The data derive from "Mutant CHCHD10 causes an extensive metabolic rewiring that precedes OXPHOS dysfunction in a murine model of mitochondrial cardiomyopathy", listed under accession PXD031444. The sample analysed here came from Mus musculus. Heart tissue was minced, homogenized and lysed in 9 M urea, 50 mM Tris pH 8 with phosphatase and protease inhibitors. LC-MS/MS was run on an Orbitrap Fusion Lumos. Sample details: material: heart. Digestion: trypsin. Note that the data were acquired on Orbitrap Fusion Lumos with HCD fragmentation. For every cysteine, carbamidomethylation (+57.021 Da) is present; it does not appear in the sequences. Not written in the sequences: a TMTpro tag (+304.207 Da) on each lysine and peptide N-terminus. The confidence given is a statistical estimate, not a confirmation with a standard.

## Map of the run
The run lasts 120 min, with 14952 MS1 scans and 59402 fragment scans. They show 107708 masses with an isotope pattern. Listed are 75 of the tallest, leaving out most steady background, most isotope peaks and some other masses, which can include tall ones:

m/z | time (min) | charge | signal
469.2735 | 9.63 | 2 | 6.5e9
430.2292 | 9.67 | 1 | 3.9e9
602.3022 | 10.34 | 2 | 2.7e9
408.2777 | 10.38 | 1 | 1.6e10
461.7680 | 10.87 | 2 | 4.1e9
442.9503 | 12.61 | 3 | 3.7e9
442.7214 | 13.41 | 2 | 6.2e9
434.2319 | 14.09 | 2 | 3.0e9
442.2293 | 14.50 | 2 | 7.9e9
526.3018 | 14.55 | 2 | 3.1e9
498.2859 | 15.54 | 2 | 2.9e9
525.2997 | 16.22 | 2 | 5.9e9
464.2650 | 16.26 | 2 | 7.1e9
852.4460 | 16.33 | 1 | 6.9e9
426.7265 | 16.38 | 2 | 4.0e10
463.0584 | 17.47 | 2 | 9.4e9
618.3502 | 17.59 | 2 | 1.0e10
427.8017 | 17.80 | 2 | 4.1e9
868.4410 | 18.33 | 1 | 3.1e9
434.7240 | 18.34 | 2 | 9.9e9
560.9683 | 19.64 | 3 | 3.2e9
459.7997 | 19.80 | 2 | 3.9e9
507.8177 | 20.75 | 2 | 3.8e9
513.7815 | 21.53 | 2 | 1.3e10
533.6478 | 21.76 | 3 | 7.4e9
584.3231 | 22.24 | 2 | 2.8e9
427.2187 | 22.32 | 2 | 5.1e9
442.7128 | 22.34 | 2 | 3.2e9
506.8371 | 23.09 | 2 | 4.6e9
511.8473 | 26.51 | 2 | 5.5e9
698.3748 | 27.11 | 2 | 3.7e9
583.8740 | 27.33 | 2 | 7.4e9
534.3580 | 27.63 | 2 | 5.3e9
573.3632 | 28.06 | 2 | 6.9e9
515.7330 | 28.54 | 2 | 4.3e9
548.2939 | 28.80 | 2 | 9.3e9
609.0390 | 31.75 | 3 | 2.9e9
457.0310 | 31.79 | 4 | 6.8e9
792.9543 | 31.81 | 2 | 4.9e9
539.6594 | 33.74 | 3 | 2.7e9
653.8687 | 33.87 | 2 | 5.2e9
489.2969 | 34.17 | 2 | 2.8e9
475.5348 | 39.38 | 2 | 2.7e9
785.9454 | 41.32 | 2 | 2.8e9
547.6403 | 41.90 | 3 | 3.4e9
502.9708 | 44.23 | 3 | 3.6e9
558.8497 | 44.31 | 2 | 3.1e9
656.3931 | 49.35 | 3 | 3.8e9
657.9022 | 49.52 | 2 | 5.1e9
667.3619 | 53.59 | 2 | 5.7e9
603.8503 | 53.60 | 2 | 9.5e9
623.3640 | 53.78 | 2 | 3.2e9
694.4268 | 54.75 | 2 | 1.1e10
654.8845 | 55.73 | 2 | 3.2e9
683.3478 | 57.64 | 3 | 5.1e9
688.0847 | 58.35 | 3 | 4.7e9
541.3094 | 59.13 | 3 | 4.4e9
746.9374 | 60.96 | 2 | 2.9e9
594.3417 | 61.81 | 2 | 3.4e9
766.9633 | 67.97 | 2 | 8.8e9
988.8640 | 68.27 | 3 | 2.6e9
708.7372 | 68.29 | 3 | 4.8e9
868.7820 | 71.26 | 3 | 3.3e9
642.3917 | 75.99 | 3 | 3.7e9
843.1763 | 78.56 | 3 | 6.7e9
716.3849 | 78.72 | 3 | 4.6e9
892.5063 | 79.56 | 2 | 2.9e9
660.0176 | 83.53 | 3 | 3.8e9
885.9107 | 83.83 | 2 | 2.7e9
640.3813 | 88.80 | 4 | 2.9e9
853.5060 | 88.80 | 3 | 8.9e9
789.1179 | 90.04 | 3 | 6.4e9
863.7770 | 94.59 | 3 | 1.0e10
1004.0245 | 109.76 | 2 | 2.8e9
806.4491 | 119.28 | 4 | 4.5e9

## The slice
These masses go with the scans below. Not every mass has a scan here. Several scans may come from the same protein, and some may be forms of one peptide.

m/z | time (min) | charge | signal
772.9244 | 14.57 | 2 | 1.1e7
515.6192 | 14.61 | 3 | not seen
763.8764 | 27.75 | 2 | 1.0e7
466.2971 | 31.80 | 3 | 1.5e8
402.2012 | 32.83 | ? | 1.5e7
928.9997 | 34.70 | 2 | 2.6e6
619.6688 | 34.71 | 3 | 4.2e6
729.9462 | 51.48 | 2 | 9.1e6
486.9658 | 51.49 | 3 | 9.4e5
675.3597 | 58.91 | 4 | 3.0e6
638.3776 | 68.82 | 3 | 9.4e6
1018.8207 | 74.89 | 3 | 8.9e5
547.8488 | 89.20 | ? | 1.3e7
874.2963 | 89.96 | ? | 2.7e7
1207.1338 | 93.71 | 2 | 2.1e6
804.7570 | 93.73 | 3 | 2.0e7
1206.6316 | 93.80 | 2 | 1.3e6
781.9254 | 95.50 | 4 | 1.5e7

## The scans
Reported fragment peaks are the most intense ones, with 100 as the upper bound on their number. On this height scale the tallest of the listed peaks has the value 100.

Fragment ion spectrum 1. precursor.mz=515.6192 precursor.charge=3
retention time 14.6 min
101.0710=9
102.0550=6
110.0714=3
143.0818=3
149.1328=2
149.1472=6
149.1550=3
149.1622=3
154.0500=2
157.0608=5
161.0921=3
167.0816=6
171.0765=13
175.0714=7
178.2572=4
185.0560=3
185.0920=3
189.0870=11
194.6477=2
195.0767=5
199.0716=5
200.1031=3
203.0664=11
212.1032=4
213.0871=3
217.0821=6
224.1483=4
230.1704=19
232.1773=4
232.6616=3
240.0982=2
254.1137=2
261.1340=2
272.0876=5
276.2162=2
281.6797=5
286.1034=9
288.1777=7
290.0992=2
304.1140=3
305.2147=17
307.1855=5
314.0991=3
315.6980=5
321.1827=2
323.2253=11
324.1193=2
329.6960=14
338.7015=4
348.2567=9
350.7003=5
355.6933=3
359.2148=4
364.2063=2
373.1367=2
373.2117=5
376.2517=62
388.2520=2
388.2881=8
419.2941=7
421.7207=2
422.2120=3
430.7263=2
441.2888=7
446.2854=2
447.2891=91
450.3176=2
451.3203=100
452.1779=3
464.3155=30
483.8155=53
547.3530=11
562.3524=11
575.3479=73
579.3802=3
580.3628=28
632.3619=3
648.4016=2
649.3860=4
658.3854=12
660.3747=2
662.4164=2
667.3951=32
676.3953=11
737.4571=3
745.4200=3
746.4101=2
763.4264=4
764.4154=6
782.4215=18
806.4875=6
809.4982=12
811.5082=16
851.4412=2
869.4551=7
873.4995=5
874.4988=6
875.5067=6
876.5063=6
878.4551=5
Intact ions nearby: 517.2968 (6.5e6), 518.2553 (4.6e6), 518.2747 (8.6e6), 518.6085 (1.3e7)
Rank 1: AAQTSDSEK
Chance of being right: 99%
Protein: Transaldolase (Taldo1, Q93092)
Marked peaks:
ion	m/z
y1	451.3203
b2	447.2891
b3	575.3479
b1	376.2517
y3	667.3951
y2	580.3628
y4	782.4215
tag ion	305.2147
int TS-H2O	171.0765
b4-H2O	658.3854
b4	676.3953
int SD	203.0664
int TS	189.0870
a3	547.3530
y2-H2O	562.3524
Q immonium	101.0710
int TSD-H2O	286.1034
a1	348.2567
a2	419.2941
int SD-CO	175.0714
y5	869.4551
int SE	217.0821
y4-H2O	764.4154
E immonium	102.0550
b6	878.4551
y2-H2O^2	281.6797
int SDS-H2O	272.0876
int SE-H2O	199.0716
y3-H2O	649.3860
b5	763.4264
int AQ	200.1031
int TS-CO	161.0921
int TSD	304.1140
int SD-H2O	185.0560
b5-H2O	745.4200
y5-H2O	851.4412
int SDS	290.0992
a4	648.4016

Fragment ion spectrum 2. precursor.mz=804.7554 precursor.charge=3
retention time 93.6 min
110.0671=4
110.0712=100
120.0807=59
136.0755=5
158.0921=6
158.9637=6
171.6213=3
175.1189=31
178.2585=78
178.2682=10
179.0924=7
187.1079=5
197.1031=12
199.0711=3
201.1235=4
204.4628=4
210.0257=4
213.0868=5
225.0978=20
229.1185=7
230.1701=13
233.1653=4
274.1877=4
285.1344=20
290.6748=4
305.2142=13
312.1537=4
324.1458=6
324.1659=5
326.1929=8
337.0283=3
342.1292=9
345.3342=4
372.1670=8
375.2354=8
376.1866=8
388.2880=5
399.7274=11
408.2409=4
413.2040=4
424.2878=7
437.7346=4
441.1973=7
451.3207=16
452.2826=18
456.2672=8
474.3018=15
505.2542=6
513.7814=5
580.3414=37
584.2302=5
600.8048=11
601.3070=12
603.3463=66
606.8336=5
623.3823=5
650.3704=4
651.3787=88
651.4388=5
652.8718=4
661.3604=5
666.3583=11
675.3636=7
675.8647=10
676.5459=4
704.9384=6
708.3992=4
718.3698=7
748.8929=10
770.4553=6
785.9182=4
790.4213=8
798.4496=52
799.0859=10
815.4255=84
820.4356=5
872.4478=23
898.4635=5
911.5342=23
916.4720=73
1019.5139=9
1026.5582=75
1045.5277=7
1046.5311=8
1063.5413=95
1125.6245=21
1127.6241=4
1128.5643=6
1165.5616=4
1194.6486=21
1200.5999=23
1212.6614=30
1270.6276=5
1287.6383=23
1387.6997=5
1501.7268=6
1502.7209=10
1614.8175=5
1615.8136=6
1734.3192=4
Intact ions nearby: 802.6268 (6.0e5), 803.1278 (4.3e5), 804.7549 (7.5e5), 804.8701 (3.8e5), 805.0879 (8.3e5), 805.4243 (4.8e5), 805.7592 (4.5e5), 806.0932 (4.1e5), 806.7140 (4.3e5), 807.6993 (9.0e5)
Rank 1: FQAFLDVSHFTPDEVTVR
Chance of being right: 99%
Protein: Heat shock protein beta-2 (Hspb2, Q99PR8)
Marked peaks:
ion	m/z
H immonium	110.0712
y9	1063.5413
b3	651.3787
y7	815.4255
b6	1026.5582
y8	916.4720
y5	603.3463
F immonium	120.0807
b4	798.4496
b2	580.3414
y1	175.1189
b8	1212.6614
y11	1287.6383
y10	1200.5999
b5	911.5342
b8-H2O	1194.6486
b7	1125.6245
int SH	225.0978
int HF	285.1344
b1	452.2826
y4	474.3018
tag ion	305.2142
int SH-CO	197.1031
y10^2+i	601.3070
y10^2	600.8048
b9-H2O^2	666.3583
b10^2	748.8929
precursor-NH3^3	799.0859
b9^2+i	675.8647
y13+i	1502.7209
b15^2	1019.5139
int PDE	342.1292
y9-H2O+i	1046.5311
int SHF	372.1670
int FLD	376.1866
b11-H2O^2	790.4213
y3	375.2354
int PDEV	441.1973
y9-H2O	1045.5277
a1	424.2878
y6	718.3698
int LD	229.1185
b9^2	675.3636
y14+i	1615.8136
a4	770.4553
y1-NH3	158.0921
y13	1501.7268
y14	1614.8175
int VSH	324.1659
int PD	213.0868
int VS	187.1079
y8-H2O	898.4635
a3	623.3823
int VT	201.1235
y2	274.1877

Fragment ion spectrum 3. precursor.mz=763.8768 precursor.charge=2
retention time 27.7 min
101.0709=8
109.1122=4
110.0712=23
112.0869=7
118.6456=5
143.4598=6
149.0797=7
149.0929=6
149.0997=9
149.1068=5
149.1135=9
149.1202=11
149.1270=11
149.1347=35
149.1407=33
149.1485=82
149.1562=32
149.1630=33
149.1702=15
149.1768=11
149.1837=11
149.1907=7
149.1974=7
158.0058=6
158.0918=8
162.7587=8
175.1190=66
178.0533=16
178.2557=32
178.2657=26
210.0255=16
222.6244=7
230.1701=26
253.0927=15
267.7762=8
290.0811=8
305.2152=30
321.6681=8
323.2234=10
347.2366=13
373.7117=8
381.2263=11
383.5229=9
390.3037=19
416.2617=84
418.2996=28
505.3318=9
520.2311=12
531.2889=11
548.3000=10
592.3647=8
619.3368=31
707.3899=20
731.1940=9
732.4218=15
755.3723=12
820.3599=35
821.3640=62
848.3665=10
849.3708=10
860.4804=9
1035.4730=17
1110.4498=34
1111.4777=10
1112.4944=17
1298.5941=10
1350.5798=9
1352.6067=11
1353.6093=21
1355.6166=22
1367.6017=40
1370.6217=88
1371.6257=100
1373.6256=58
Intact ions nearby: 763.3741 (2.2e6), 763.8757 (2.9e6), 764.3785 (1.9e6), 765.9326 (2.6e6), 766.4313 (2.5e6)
Rank 1: LSSDCEDQIR
Chance of being right: 99%
Protein: Golgi apparatus protein 1 (Glg1, Q61543)
Marked peaks:
ion	m/z
y3	416.2617
y1	175.1190
y6	820.3599
tag ion	305.2152
b1	418.2996
b4	707.3899
a1	390.3037
precursor-NH3^2	755.3723
y4	531.2889
b7	1111.4777
b2	505.3318
b3	592.3647
y5-H2O^2	321.6681
y1-NH3	158.0918
Q immonium	101.0709
R-NH3 immonium	112.0869

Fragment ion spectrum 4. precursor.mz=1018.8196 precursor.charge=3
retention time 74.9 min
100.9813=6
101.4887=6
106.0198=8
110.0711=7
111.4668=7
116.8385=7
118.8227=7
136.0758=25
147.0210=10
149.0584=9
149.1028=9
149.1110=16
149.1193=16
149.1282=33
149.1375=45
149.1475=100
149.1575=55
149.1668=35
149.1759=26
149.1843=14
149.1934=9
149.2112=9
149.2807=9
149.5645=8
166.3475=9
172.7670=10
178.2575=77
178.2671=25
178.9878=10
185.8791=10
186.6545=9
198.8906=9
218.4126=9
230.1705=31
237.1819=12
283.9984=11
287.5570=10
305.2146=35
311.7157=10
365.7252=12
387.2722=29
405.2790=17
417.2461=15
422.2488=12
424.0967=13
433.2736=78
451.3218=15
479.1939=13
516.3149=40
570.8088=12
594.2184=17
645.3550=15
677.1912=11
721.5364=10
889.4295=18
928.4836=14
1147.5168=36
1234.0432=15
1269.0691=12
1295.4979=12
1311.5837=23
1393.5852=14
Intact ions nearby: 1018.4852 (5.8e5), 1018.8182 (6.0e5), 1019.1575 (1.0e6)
Rank 1: QPDKEFCFMDEEEEDEIRV with an M+1 precursor
Chance of being right: 90%
Protein: Cdc42 effector protein 4 (Cdc42ep4, Q9JM96)
Marked peaks:
ion	m/z
b1	433.2736
y4	516.3149
y9	1147.5168
tag ion	305.2146
y3	387.2722
y7	889.4295
a1	405.2790
b3	645.3550
y11	1393.5852

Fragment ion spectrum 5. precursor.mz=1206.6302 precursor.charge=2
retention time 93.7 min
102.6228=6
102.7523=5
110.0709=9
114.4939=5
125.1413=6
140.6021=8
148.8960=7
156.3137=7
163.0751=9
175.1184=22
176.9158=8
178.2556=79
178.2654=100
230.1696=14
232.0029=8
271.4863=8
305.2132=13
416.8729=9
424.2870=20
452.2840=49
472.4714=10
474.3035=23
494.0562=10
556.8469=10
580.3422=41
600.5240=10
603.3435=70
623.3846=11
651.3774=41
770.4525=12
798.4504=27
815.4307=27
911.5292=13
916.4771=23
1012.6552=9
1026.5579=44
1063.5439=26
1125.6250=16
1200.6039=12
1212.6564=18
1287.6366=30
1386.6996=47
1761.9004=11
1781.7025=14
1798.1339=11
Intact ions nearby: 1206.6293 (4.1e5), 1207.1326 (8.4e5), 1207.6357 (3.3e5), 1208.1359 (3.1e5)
The same neutral mass as scan 2, at another charge and at about the same time. Shared peaks include that scan's y1, y4, y5, y7, y8, y9, y10 and y11.
Rank 1: FQAFLDVSHFTPDEVTVR
Chance of being right: 99%
Protein: Heat shock protein beta-2 (Hspb2, Q99PR8)
Marked peaks:
ion	m/z
y5	603.3435
b1	452.2840
y12	1386.6996
b6	1026.5579
b3	651.3774
b2	580.3422
y11	1287.6366
b4	798.4504
y7	815.4307
y9	1063.5439
y8	916.4771
y4	474.3035
y1	175.1184
a1	424.2870
b8	1212.6564
b7	1125.6250
b5	911.5292
tag ion	305.2132
a4	770.4525
y10	1200.6039
a3	623.3846
y15	1761.9004
H immonium	110.0709

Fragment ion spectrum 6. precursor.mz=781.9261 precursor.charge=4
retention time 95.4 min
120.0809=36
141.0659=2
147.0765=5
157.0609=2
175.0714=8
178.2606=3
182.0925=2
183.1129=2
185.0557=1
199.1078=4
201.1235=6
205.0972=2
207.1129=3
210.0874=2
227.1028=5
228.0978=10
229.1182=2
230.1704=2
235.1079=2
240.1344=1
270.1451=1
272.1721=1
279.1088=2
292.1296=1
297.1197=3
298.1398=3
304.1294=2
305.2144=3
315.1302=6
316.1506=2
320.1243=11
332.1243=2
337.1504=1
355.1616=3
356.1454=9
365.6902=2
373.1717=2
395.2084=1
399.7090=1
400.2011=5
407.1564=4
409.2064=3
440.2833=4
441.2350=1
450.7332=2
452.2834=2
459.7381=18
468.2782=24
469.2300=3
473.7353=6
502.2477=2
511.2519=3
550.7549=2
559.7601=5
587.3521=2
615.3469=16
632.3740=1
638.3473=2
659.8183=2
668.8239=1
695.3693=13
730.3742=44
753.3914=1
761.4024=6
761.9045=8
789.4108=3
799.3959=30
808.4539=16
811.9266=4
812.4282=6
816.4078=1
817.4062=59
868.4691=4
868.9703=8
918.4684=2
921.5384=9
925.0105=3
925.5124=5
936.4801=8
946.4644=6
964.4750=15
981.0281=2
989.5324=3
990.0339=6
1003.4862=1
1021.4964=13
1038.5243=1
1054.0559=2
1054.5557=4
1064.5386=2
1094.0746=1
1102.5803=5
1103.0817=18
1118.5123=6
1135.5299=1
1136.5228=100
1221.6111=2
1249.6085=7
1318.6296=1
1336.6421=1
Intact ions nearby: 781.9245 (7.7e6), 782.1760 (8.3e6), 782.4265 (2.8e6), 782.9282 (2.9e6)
Rank 1: FGEGLLPEEILTPTLYHGYYVRPR
Chance of being right: 99%
Protein: Heat shock protein beta-2 (Hspb2, Q99PR8)
Marked peaks:
ion	m/z
F immonium	120.0809
b5	808.4539
b4	695.3693
b6	921.5384
y12^2+i	761.9045
y14^2+i	868.9703
y13^2+i	812.4282
y12^2	761.4024
y16^2+i	990.0339
y18^2	1102.5803
y15^2+i	925.5124
y14^2	868.4691
y17^2+i	1054.5557
y13^2	811.9266
tag ion	305.2144
y16^2	989.5324
y15^2	925.0105
b1	452.2834
b3	638.3473
y17^2	1054.0559
y16-NH3^2	981.0281
y18-NH3^2	1094.0746
y2	272.1721

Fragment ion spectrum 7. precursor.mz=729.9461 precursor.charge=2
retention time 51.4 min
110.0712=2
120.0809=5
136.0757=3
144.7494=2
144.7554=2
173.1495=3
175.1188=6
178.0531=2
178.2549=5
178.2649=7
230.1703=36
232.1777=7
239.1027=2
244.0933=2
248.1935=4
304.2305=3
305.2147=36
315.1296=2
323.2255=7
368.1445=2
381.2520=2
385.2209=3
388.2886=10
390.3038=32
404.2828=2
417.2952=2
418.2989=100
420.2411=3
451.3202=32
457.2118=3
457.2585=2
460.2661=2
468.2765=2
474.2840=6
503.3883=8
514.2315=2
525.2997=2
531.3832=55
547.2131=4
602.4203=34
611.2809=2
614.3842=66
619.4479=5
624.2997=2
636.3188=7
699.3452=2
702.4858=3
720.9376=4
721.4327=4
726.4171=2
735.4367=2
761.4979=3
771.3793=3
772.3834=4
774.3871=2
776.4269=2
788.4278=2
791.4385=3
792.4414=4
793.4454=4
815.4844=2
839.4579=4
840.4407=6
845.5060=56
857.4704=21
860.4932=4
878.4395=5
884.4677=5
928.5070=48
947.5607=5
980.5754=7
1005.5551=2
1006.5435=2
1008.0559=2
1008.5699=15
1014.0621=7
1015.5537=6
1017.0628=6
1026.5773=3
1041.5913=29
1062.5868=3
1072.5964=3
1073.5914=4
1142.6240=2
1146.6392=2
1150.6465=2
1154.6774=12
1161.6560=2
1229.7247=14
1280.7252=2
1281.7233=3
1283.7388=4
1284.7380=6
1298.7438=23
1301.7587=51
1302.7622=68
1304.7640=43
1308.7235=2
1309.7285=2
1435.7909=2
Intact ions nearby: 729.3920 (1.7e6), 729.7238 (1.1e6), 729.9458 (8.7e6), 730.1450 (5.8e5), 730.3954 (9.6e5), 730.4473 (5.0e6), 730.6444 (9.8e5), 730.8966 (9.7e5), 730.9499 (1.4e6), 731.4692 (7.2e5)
Rank 1: LIAQDYK
Chance of being right: 55%
Next best: LLAQDYK, probability 30%
Protein: Golgi apparatus protein 1 (Glg1, Q61543) (or a close relative)
Marked peaks (best match):
ion	m/z
b1	418.2989
y2	614.3842
b5	845.5060
b2	531.3832
y5	928.5070
tag ion	305.2147
b3	602.4203
y1	451.3202
a1	390.3038
y6	1041.5913
y4	857.4704
b6	1008.5699
a2	503.3883
a6	980.5754
y4-NH3	840.4407
y4-H2O	839.4579
precursor-NH3^2	721.4327
precursor-H2O^2	720.9376
Y immonium	136.0757
int AQD	315.1296
int QD	244.0933

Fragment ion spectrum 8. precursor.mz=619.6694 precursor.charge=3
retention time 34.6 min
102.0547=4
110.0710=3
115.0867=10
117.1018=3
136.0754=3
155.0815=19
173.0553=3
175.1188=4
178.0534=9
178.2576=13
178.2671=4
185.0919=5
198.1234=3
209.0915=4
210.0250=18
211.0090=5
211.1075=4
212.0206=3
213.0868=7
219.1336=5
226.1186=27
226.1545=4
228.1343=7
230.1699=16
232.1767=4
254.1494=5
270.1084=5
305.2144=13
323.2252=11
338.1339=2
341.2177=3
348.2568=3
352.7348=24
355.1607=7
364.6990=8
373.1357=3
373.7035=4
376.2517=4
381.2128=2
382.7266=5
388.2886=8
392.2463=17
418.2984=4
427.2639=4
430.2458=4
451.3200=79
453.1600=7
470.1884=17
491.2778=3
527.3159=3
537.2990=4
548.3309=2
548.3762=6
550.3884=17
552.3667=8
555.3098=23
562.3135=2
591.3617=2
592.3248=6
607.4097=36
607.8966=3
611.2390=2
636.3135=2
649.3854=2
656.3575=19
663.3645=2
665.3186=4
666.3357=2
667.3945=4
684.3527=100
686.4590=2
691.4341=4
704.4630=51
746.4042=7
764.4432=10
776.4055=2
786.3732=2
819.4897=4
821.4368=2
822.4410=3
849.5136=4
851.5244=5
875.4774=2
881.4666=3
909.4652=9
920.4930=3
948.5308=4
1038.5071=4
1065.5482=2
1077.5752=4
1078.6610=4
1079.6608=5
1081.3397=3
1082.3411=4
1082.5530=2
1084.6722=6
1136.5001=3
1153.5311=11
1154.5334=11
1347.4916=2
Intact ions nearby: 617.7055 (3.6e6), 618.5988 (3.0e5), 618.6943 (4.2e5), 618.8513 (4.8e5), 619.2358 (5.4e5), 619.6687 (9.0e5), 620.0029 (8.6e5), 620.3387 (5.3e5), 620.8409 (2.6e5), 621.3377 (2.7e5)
Rank 1: SYEPQEDPGVK
Chance of being right: 99%
Protein: Transaldolase (Taldo1, Q93092)
Marked peaks:
ion	m/z
b3	684.3527
y1	451.3200
y4	704.4630
y3	607.4097
int PQ	226.1186
y4^2	352.7348
b2	555.3098
int PG	155.0815
a3	656.3575
y2	550.3884
int PQED	470.1884
b1	392.2463
tag ion	305.2144
b7+i	1154.5334
b7	1153.5311
b5	909.4652
int EPQ	355.1607
int DP	213.0868
int PGV	254.1494
int DPG	270.1084
int DP-CO	185.0919
y5	819.4897
E immonium	102.0547
y6	948.5308
b2-H2O	537.2990
b6	1038.5071
a5	881.4666
int PQ-CO	198.1234
int QED	373.1357
Y immonium	136.0754
a2	527.3159
b7-NH3	1136.5001
b3-H2O	666.3357

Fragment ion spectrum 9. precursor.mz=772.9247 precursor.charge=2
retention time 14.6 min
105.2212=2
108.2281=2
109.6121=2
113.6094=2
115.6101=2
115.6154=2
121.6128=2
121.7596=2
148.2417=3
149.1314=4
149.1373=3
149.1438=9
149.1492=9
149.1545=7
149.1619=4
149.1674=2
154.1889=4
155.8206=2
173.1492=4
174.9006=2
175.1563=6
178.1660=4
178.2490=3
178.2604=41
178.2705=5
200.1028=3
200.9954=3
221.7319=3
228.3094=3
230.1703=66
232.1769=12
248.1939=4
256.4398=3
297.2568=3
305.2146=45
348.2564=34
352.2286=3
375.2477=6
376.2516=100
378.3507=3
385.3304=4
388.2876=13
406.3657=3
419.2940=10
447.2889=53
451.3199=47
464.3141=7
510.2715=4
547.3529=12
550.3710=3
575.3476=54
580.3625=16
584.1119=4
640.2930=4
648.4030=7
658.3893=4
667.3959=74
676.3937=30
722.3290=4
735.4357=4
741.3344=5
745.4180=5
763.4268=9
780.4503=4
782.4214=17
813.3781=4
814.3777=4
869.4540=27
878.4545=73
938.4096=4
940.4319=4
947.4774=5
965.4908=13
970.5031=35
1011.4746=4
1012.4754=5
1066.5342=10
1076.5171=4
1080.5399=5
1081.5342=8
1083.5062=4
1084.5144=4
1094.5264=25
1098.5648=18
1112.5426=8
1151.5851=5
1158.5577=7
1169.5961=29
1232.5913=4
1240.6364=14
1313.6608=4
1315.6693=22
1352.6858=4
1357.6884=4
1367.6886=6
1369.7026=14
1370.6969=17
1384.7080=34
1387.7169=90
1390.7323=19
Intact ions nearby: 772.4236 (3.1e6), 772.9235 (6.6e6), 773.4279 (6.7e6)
The same neutral mass as scan 1, in a different charge state and at about the same time. The peaks in common include that scan's b4, b5, b6, y1, y2, y3, y4 and y5.
Rank 1: AAQTSDSEK
Chance of being right: 99%
Protein: Transaldolase (Taldo1, Q93092)
Marked peaks:
ion	m/z
b1	376.2516
y3	667.3959
b6	878.4545
b3	575.3476
b2	447.2889
y1	451.3199
tag ion	305.2146
y6	970.5031
a1	348.2564
b4	676.3937
y8	1169.5961
y5	869.4540
b8	1094.5264
y7	1098.5648
y4	782.4214
y2	580.3625
b7	965.4908
a3	547.3529
a2	419.2940
a8	1066.5342
b5	763.4268
y7-NH3	1081.5342
a4	648.4030
b5-H2O	745.4180
y7-H2O	1080.5399
y8-H2O	1151.5851
b7-H2O	947.4774
a5	735.4357
b4-H2O	658.3893
b8-H2O	1076.5171
int AQ	200.1028

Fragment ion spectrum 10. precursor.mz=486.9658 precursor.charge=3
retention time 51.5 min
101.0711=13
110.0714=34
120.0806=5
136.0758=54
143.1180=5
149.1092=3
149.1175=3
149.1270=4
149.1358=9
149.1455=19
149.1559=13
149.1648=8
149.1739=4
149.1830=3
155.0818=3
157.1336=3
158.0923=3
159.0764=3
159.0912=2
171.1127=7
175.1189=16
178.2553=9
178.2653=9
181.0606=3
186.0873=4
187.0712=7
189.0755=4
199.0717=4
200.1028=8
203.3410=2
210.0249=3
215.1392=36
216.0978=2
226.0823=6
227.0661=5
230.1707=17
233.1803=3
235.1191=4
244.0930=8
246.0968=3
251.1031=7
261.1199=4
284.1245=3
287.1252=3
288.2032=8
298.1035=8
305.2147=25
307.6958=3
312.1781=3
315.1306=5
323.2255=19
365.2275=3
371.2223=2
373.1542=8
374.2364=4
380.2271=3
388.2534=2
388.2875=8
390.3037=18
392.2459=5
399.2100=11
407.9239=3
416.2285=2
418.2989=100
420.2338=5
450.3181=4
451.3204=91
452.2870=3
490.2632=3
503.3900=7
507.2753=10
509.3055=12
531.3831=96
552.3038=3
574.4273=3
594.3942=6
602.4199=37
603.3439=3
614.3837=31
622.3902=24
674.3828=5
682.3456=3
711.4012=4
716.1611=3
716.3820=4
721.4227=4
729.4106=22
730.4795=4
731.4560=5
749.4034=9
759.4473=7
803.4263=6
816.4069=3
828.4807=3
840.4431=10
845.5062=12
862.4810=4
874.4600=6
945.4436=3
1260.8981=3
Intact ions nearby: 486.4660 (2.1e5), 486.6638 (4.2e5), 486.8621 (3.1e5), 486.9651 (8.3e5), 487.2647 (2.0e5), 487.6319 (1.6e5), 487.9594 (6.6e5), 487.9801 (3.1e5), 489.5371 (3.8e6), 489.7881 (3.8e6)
Rank 1: LIAQDYK
Chance of being right: 60%
Next best: LLAQDYK, probability 35%
Protein: Golgi apparatus protein 1 (Glg1, Q61543) (or a close relative)
Marked peaks (best match):
ion	m/z
b1	418.2989
b2	531.3831
y1	451.3204
Y immonium	136.0758
b3	602.4199
y2	614.3837
tag ion	305.2147
y3	729.4106
a1	390.3037
Q immonium	101.0711
b5	845.5062
y4-NH3	840.4431
int AQ	200.1028
int QD	244.0930
a2	503.3900
int AQD	315.1306
y4-H2O^2	420.2338
b4	730.4795
y3-H2O	711.4012
a3	574.4273
b5-NH3	828.4807
y2^2	307.6958
int QD-CO	216.0978

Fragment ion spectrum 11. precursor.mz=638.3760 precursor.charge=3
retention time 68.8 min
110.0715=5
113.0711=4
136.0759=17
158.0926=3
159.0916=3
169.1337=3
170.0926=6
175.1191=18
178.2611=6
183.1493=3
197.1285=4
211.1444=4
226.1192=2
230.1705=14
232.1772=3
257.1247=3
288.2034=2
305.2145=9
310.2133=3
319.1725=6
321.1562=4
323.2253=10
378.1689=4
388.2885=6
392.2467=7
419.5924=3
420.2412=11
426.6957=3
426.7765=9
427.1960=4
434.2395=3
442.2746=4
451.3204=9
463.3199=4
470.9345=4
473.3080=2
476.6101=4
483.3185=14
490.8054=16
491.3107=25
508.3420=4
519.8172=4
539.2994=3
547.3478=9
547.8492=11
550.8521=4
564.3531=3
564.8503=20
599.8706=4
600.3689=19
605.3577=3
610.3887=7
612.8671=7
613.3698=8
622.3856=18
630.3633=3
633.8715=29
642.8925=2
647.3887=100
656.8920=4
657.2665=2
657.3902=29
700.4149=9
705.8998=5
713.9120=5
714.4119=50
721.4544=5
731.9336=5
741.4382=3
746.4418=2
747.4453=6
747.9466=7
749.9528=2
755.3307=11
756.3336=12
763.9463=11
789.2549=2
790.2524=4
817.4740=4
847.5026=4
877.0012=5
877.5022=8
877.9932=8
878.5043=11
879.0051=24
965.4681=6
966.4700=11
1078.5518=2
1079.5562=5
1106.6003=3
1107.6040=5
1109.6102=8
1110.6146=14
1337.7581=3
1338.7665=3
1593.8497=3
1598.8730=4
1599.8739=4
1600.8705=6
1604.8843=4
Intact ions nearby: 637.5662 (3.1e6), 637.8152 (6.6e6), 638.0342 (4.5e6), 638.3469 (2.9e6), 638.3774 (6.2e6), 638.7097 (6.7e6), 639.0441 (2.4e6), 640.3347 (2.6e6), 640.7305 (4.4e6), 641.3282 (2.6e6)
Rank 1: DWKLDPVLYR
Chance of being right: 95%
Protein: Golgi apparatus protein 1 (Glg1, Q61543)
Marked peaks:
ion	m/z
y5	647.3887
b5^2	633.8715
y1	175.1191
Y immonium	136.0759
b1	420.2412
tag ion	305.2145
a1	392.2467
y9^2+i	747.9466
y9^2	747.4453
b7^2	731.9336
b3^2	519.8172
y2-NH3	321.1562
int WKLD	847.5026
y5-NH3	630.3633
W immonium	159.0916
y1-NH3	158.0926
y3-NH3	434.2395
int PVL	310.2133

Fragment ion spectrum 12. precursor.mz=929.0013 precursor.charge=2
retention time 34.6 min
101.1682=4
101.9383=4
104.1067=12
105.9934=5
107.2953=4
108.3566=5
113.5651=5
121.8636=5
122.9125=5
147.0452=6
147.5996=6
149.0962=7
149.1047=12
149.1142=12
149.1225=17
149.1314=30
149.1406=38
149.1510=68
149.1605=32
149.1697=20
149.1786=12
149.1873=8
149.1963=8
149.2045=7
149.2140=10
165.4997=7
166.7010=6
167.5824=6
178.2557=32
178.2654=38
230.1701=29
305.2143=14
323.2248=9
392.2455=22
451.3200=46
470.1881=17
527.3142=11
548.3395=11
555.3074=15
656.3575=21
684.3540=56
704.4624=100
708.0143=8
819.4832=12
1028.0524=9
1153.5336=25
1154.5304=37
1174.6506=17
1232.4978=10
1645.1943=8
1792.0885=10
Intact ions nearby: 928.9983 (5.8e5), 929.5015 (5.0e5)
The same neutral mass as scan 8, in a different charge state and at about the same time. Recurring here: that scan's b1, b2, b3, b7, y1, y4 and y5.
Rank 1: SYEPQEDPGVK
Chance of being right: 99%
Protein: Transaldolase (Taldo1, Q93092)
Marked peaks:
ion	m/z
y4	704.4624
b3	684.3540
y1	451.3200
b7	1153.5336
b1	392.2455
a3	656.3575
int PQED	470.1881
b2	555.3074
tag ion	305.2143
y5	819.4832
a2	527.3142

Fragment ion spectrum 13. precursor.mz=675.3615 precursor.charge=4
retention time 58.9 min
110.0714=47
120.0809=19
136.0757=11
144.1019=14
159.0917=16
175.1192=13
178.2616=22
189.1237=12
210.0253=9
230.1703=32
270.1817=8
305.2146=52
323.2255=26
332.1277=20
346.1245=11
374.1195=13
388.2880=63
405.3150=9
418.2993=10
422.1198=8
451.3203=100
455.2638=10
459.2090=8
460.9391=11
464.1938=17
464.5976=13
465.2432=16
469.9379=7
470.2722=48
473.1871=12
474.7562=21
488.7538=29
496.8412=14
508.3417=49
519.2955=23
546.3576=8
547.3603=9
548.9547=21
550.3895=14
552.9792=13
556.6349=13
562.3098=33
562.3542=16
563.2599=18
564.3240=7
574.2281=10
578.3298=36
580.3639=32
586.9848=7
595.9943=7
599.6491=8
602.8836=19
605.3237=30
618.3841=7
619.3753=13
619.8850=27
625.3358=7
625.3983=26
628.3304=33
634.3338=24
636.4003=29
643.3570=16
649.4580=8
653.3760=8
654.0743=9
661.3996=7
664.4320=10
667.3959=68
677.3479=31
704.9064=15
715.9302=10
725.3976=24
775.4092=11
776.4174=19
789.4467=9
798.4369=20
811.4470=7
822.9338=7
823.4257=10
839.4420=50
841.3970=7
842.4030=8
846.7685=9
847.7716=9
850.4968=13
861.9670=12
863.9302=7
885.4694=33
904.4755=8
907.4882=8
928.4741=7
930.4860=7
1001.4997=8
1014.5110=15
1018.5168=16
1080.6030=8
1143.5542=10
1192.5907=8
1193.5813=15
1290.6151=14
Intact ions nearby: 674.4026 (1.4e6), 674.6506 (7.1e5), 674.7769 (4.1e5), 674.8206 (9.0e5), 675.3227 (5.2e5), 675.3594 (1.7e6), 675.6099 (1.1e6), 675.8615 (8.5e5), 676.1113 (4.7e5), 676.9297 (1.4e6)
Rank 1: CLFNHKFEESMSEK
Chance of being right: 99%
Protein: Golgi apparatus protein 1 (Glg1, Q61543)
Marked peaks:
ion	m/z
y1	451.3203
y3	667.3959
tag ion	305.2146
b4	839.4420
b6^3	470.2722
H immonium	110.0714
b2	578.3298
b8^3	562.3098
y5	885.4694
y2	580.3639
b9^3	605.3237
b5^2	488.7538
b10^3	634.3338
b3	725.3976
b7^3	519.2955
y4	798.4369
F immonium	120.0809
y2-H2O	562.3542
b1	465.2432
y6	1014.5110
b6^2	704.9064
y8	1290.6151
y9^2	861.9670
int EES	346.1245
y7	1143.5542
b9^2	907.4882
a4	811.4470

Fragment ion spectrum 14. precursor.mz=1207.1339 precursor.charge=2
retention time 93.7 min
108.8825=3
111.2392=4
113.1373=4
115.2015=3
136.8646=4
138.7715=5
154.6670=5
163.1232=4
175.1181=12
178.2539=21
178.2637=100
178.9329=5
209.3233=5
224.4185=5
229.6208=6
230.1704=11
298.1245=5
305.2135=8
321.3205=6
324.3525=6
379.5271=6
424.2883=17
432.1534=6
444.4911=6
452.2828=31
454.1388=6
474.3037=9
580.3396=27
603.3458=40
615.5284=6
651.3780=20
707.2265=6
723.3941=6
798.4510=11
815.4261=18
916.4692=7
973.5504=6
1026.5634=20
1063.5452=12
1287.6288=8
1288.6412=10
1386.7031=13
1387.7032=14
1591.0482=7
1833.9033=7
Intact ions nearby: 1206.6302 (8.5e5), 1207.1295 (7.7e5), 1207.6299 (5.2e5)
Rank 1: FQAFLDVSHFTPDEVTVR with an M+1 precursor
Chance of being right: 99%
Protein: Heat shock protein beta-2 (Hspb2, Q99PR8)
Marked peaks:
ion	m/z
y5	603.3458
b1	452.2828
b2	580.3396
b6	1026.5634
b3	651.3780
y7	815.4261
a1	424.2883
y12+i	1387.7032
y12	1386.7031
y1	175.1181
y9	1063.5452
b4	798.4510
y11+i	1288.6412
y4	474.3037
y11	1287.6288
tag ion	305.2135
y8	916.4692

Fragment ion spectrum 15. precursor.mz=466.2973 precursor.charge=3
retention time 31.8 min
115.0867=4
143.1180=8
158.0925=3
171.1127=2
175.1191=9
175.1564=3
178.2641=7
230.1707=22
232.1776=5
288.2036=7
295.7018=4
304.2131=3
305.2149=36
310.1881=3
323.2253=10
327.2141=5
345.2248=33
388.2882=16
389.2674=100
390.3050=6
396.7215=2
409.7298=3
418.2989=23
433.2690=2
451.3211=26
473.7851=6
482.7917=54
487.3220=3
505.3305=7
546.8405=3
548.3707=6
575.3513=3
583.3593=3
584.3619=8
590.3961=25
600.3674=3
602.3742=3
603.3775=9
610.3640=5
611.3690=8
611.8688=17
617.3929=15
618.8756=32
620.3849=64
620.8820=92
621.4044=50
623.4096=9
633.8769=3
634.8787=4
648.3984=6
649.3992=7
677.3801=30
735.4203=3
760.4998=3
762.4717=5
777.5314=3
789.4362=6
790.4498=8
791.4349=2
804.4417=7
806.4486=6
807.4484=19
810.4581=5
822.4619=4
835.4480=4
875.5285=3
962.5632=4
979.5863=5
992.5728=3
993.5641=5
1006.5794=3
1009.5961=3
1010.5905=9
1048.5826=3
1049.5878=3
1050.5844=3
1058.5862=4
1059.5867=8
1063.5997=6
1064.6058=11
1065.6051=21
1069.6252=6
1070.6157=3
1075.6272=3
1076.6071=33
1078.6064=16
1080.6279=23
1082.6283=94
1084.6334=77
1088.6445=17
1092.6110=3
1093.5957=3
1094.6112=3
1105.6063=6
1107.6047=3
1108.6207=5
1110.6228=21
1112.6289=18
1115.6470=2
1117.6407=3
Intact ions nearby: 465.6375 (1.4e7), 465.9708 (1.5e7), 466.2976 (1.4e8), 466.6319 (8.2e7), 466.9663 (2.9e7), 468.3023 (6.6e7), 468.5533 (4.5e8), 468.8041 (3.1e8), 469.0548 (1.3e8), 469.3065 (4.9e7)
Rank 1: LSDGIRK
Chance of being right: 85%
Protein: Transaldolase (Taldo1, Q93092)
Marked peaks:
ion	m/z
y4^2	389.2674
tag ion	305.2149
b4	677.3801
y1	451.3211
y2-NH3	590.3961
b1	418.2989
b2	505.3305
a1	390.3050
b6^2	473.7851
y6	979.5863
y2-NH3^2	295.7018
y6-NH3	962.5632
y2^2	304.2131
y4-NH3	760.4998
y4	777.5314
b2-H2O	487.3220
y5-NH3	875.5285

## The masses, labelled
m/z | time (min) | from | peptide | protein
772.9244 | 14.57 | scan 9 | AAQTSDSEK | Taldo1
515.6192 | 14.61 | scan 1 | AAQTSDSEK | Taldo1
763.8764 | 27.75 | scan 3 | LSSDCEDQIR | Glg1
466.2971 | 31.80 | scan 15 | LSDGIRK | Taldo1
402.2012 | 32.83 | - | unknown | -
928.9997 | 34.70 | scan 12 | SYEPQEDPGVK | Taldo1
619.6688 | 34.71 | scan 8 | SYEPQEDPGVK | Taldo1
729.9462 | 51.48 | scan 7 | LIAQDYK (I or L uncertain) | Glg1 (or a close relative)
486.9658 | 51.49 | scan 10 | LIAQDYK (I or L uncertain) | Glg1 (or a close relative)
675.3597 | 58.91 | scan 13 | CLFNHKFEESMSEK | Glg1
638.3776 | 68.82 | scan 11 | DWKLDPVLYR | Glg1
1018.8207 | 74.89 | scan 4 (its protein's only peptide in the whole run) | QPDKEFCFMDEEEEDEIRV with an M+1 precursor | Cdc42ep4 (rests on one peptide)
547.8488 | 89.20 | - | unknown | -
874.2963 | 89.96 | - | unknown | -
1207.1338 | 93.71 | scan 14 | FQAFLDVSHFTPDEVTVR with an M+1 precursor | Hspb2
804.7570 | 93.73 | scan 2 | FQAFLDVSHFTPDEVTVR | Hspb2
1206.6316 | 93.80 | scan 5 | FQAFLDVSHFTPDEVTVR | Hspb2
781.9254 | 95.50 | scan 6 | FGEGLLPEEILTPTLYHGYYVRPR | Hspb2

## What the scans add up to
- Scans 1, 8, 9, 12 and 15: 3 peptides of Transaldolase (Taldo1, Q93092). These scans cover residues 205-215, 278-286 and 308-314 of its 337 residues.
- Scans 2, 5, 6 and 14: 2 peptides of Heat shock protein beta-2 (Hspb2, Q99PR8). These scans cover residues 29-52 and 74-91 of its 182 residues.
- Scans 3, 7, 10, 11 and 13: 4 peptides of Golgi apparatus protein 1 (Glg1, Q61543). These scans cover residues 333-346, 357-363, 552-561 and 976-985 of its 1175 residues. 1 of the peptides could also come from a close relative.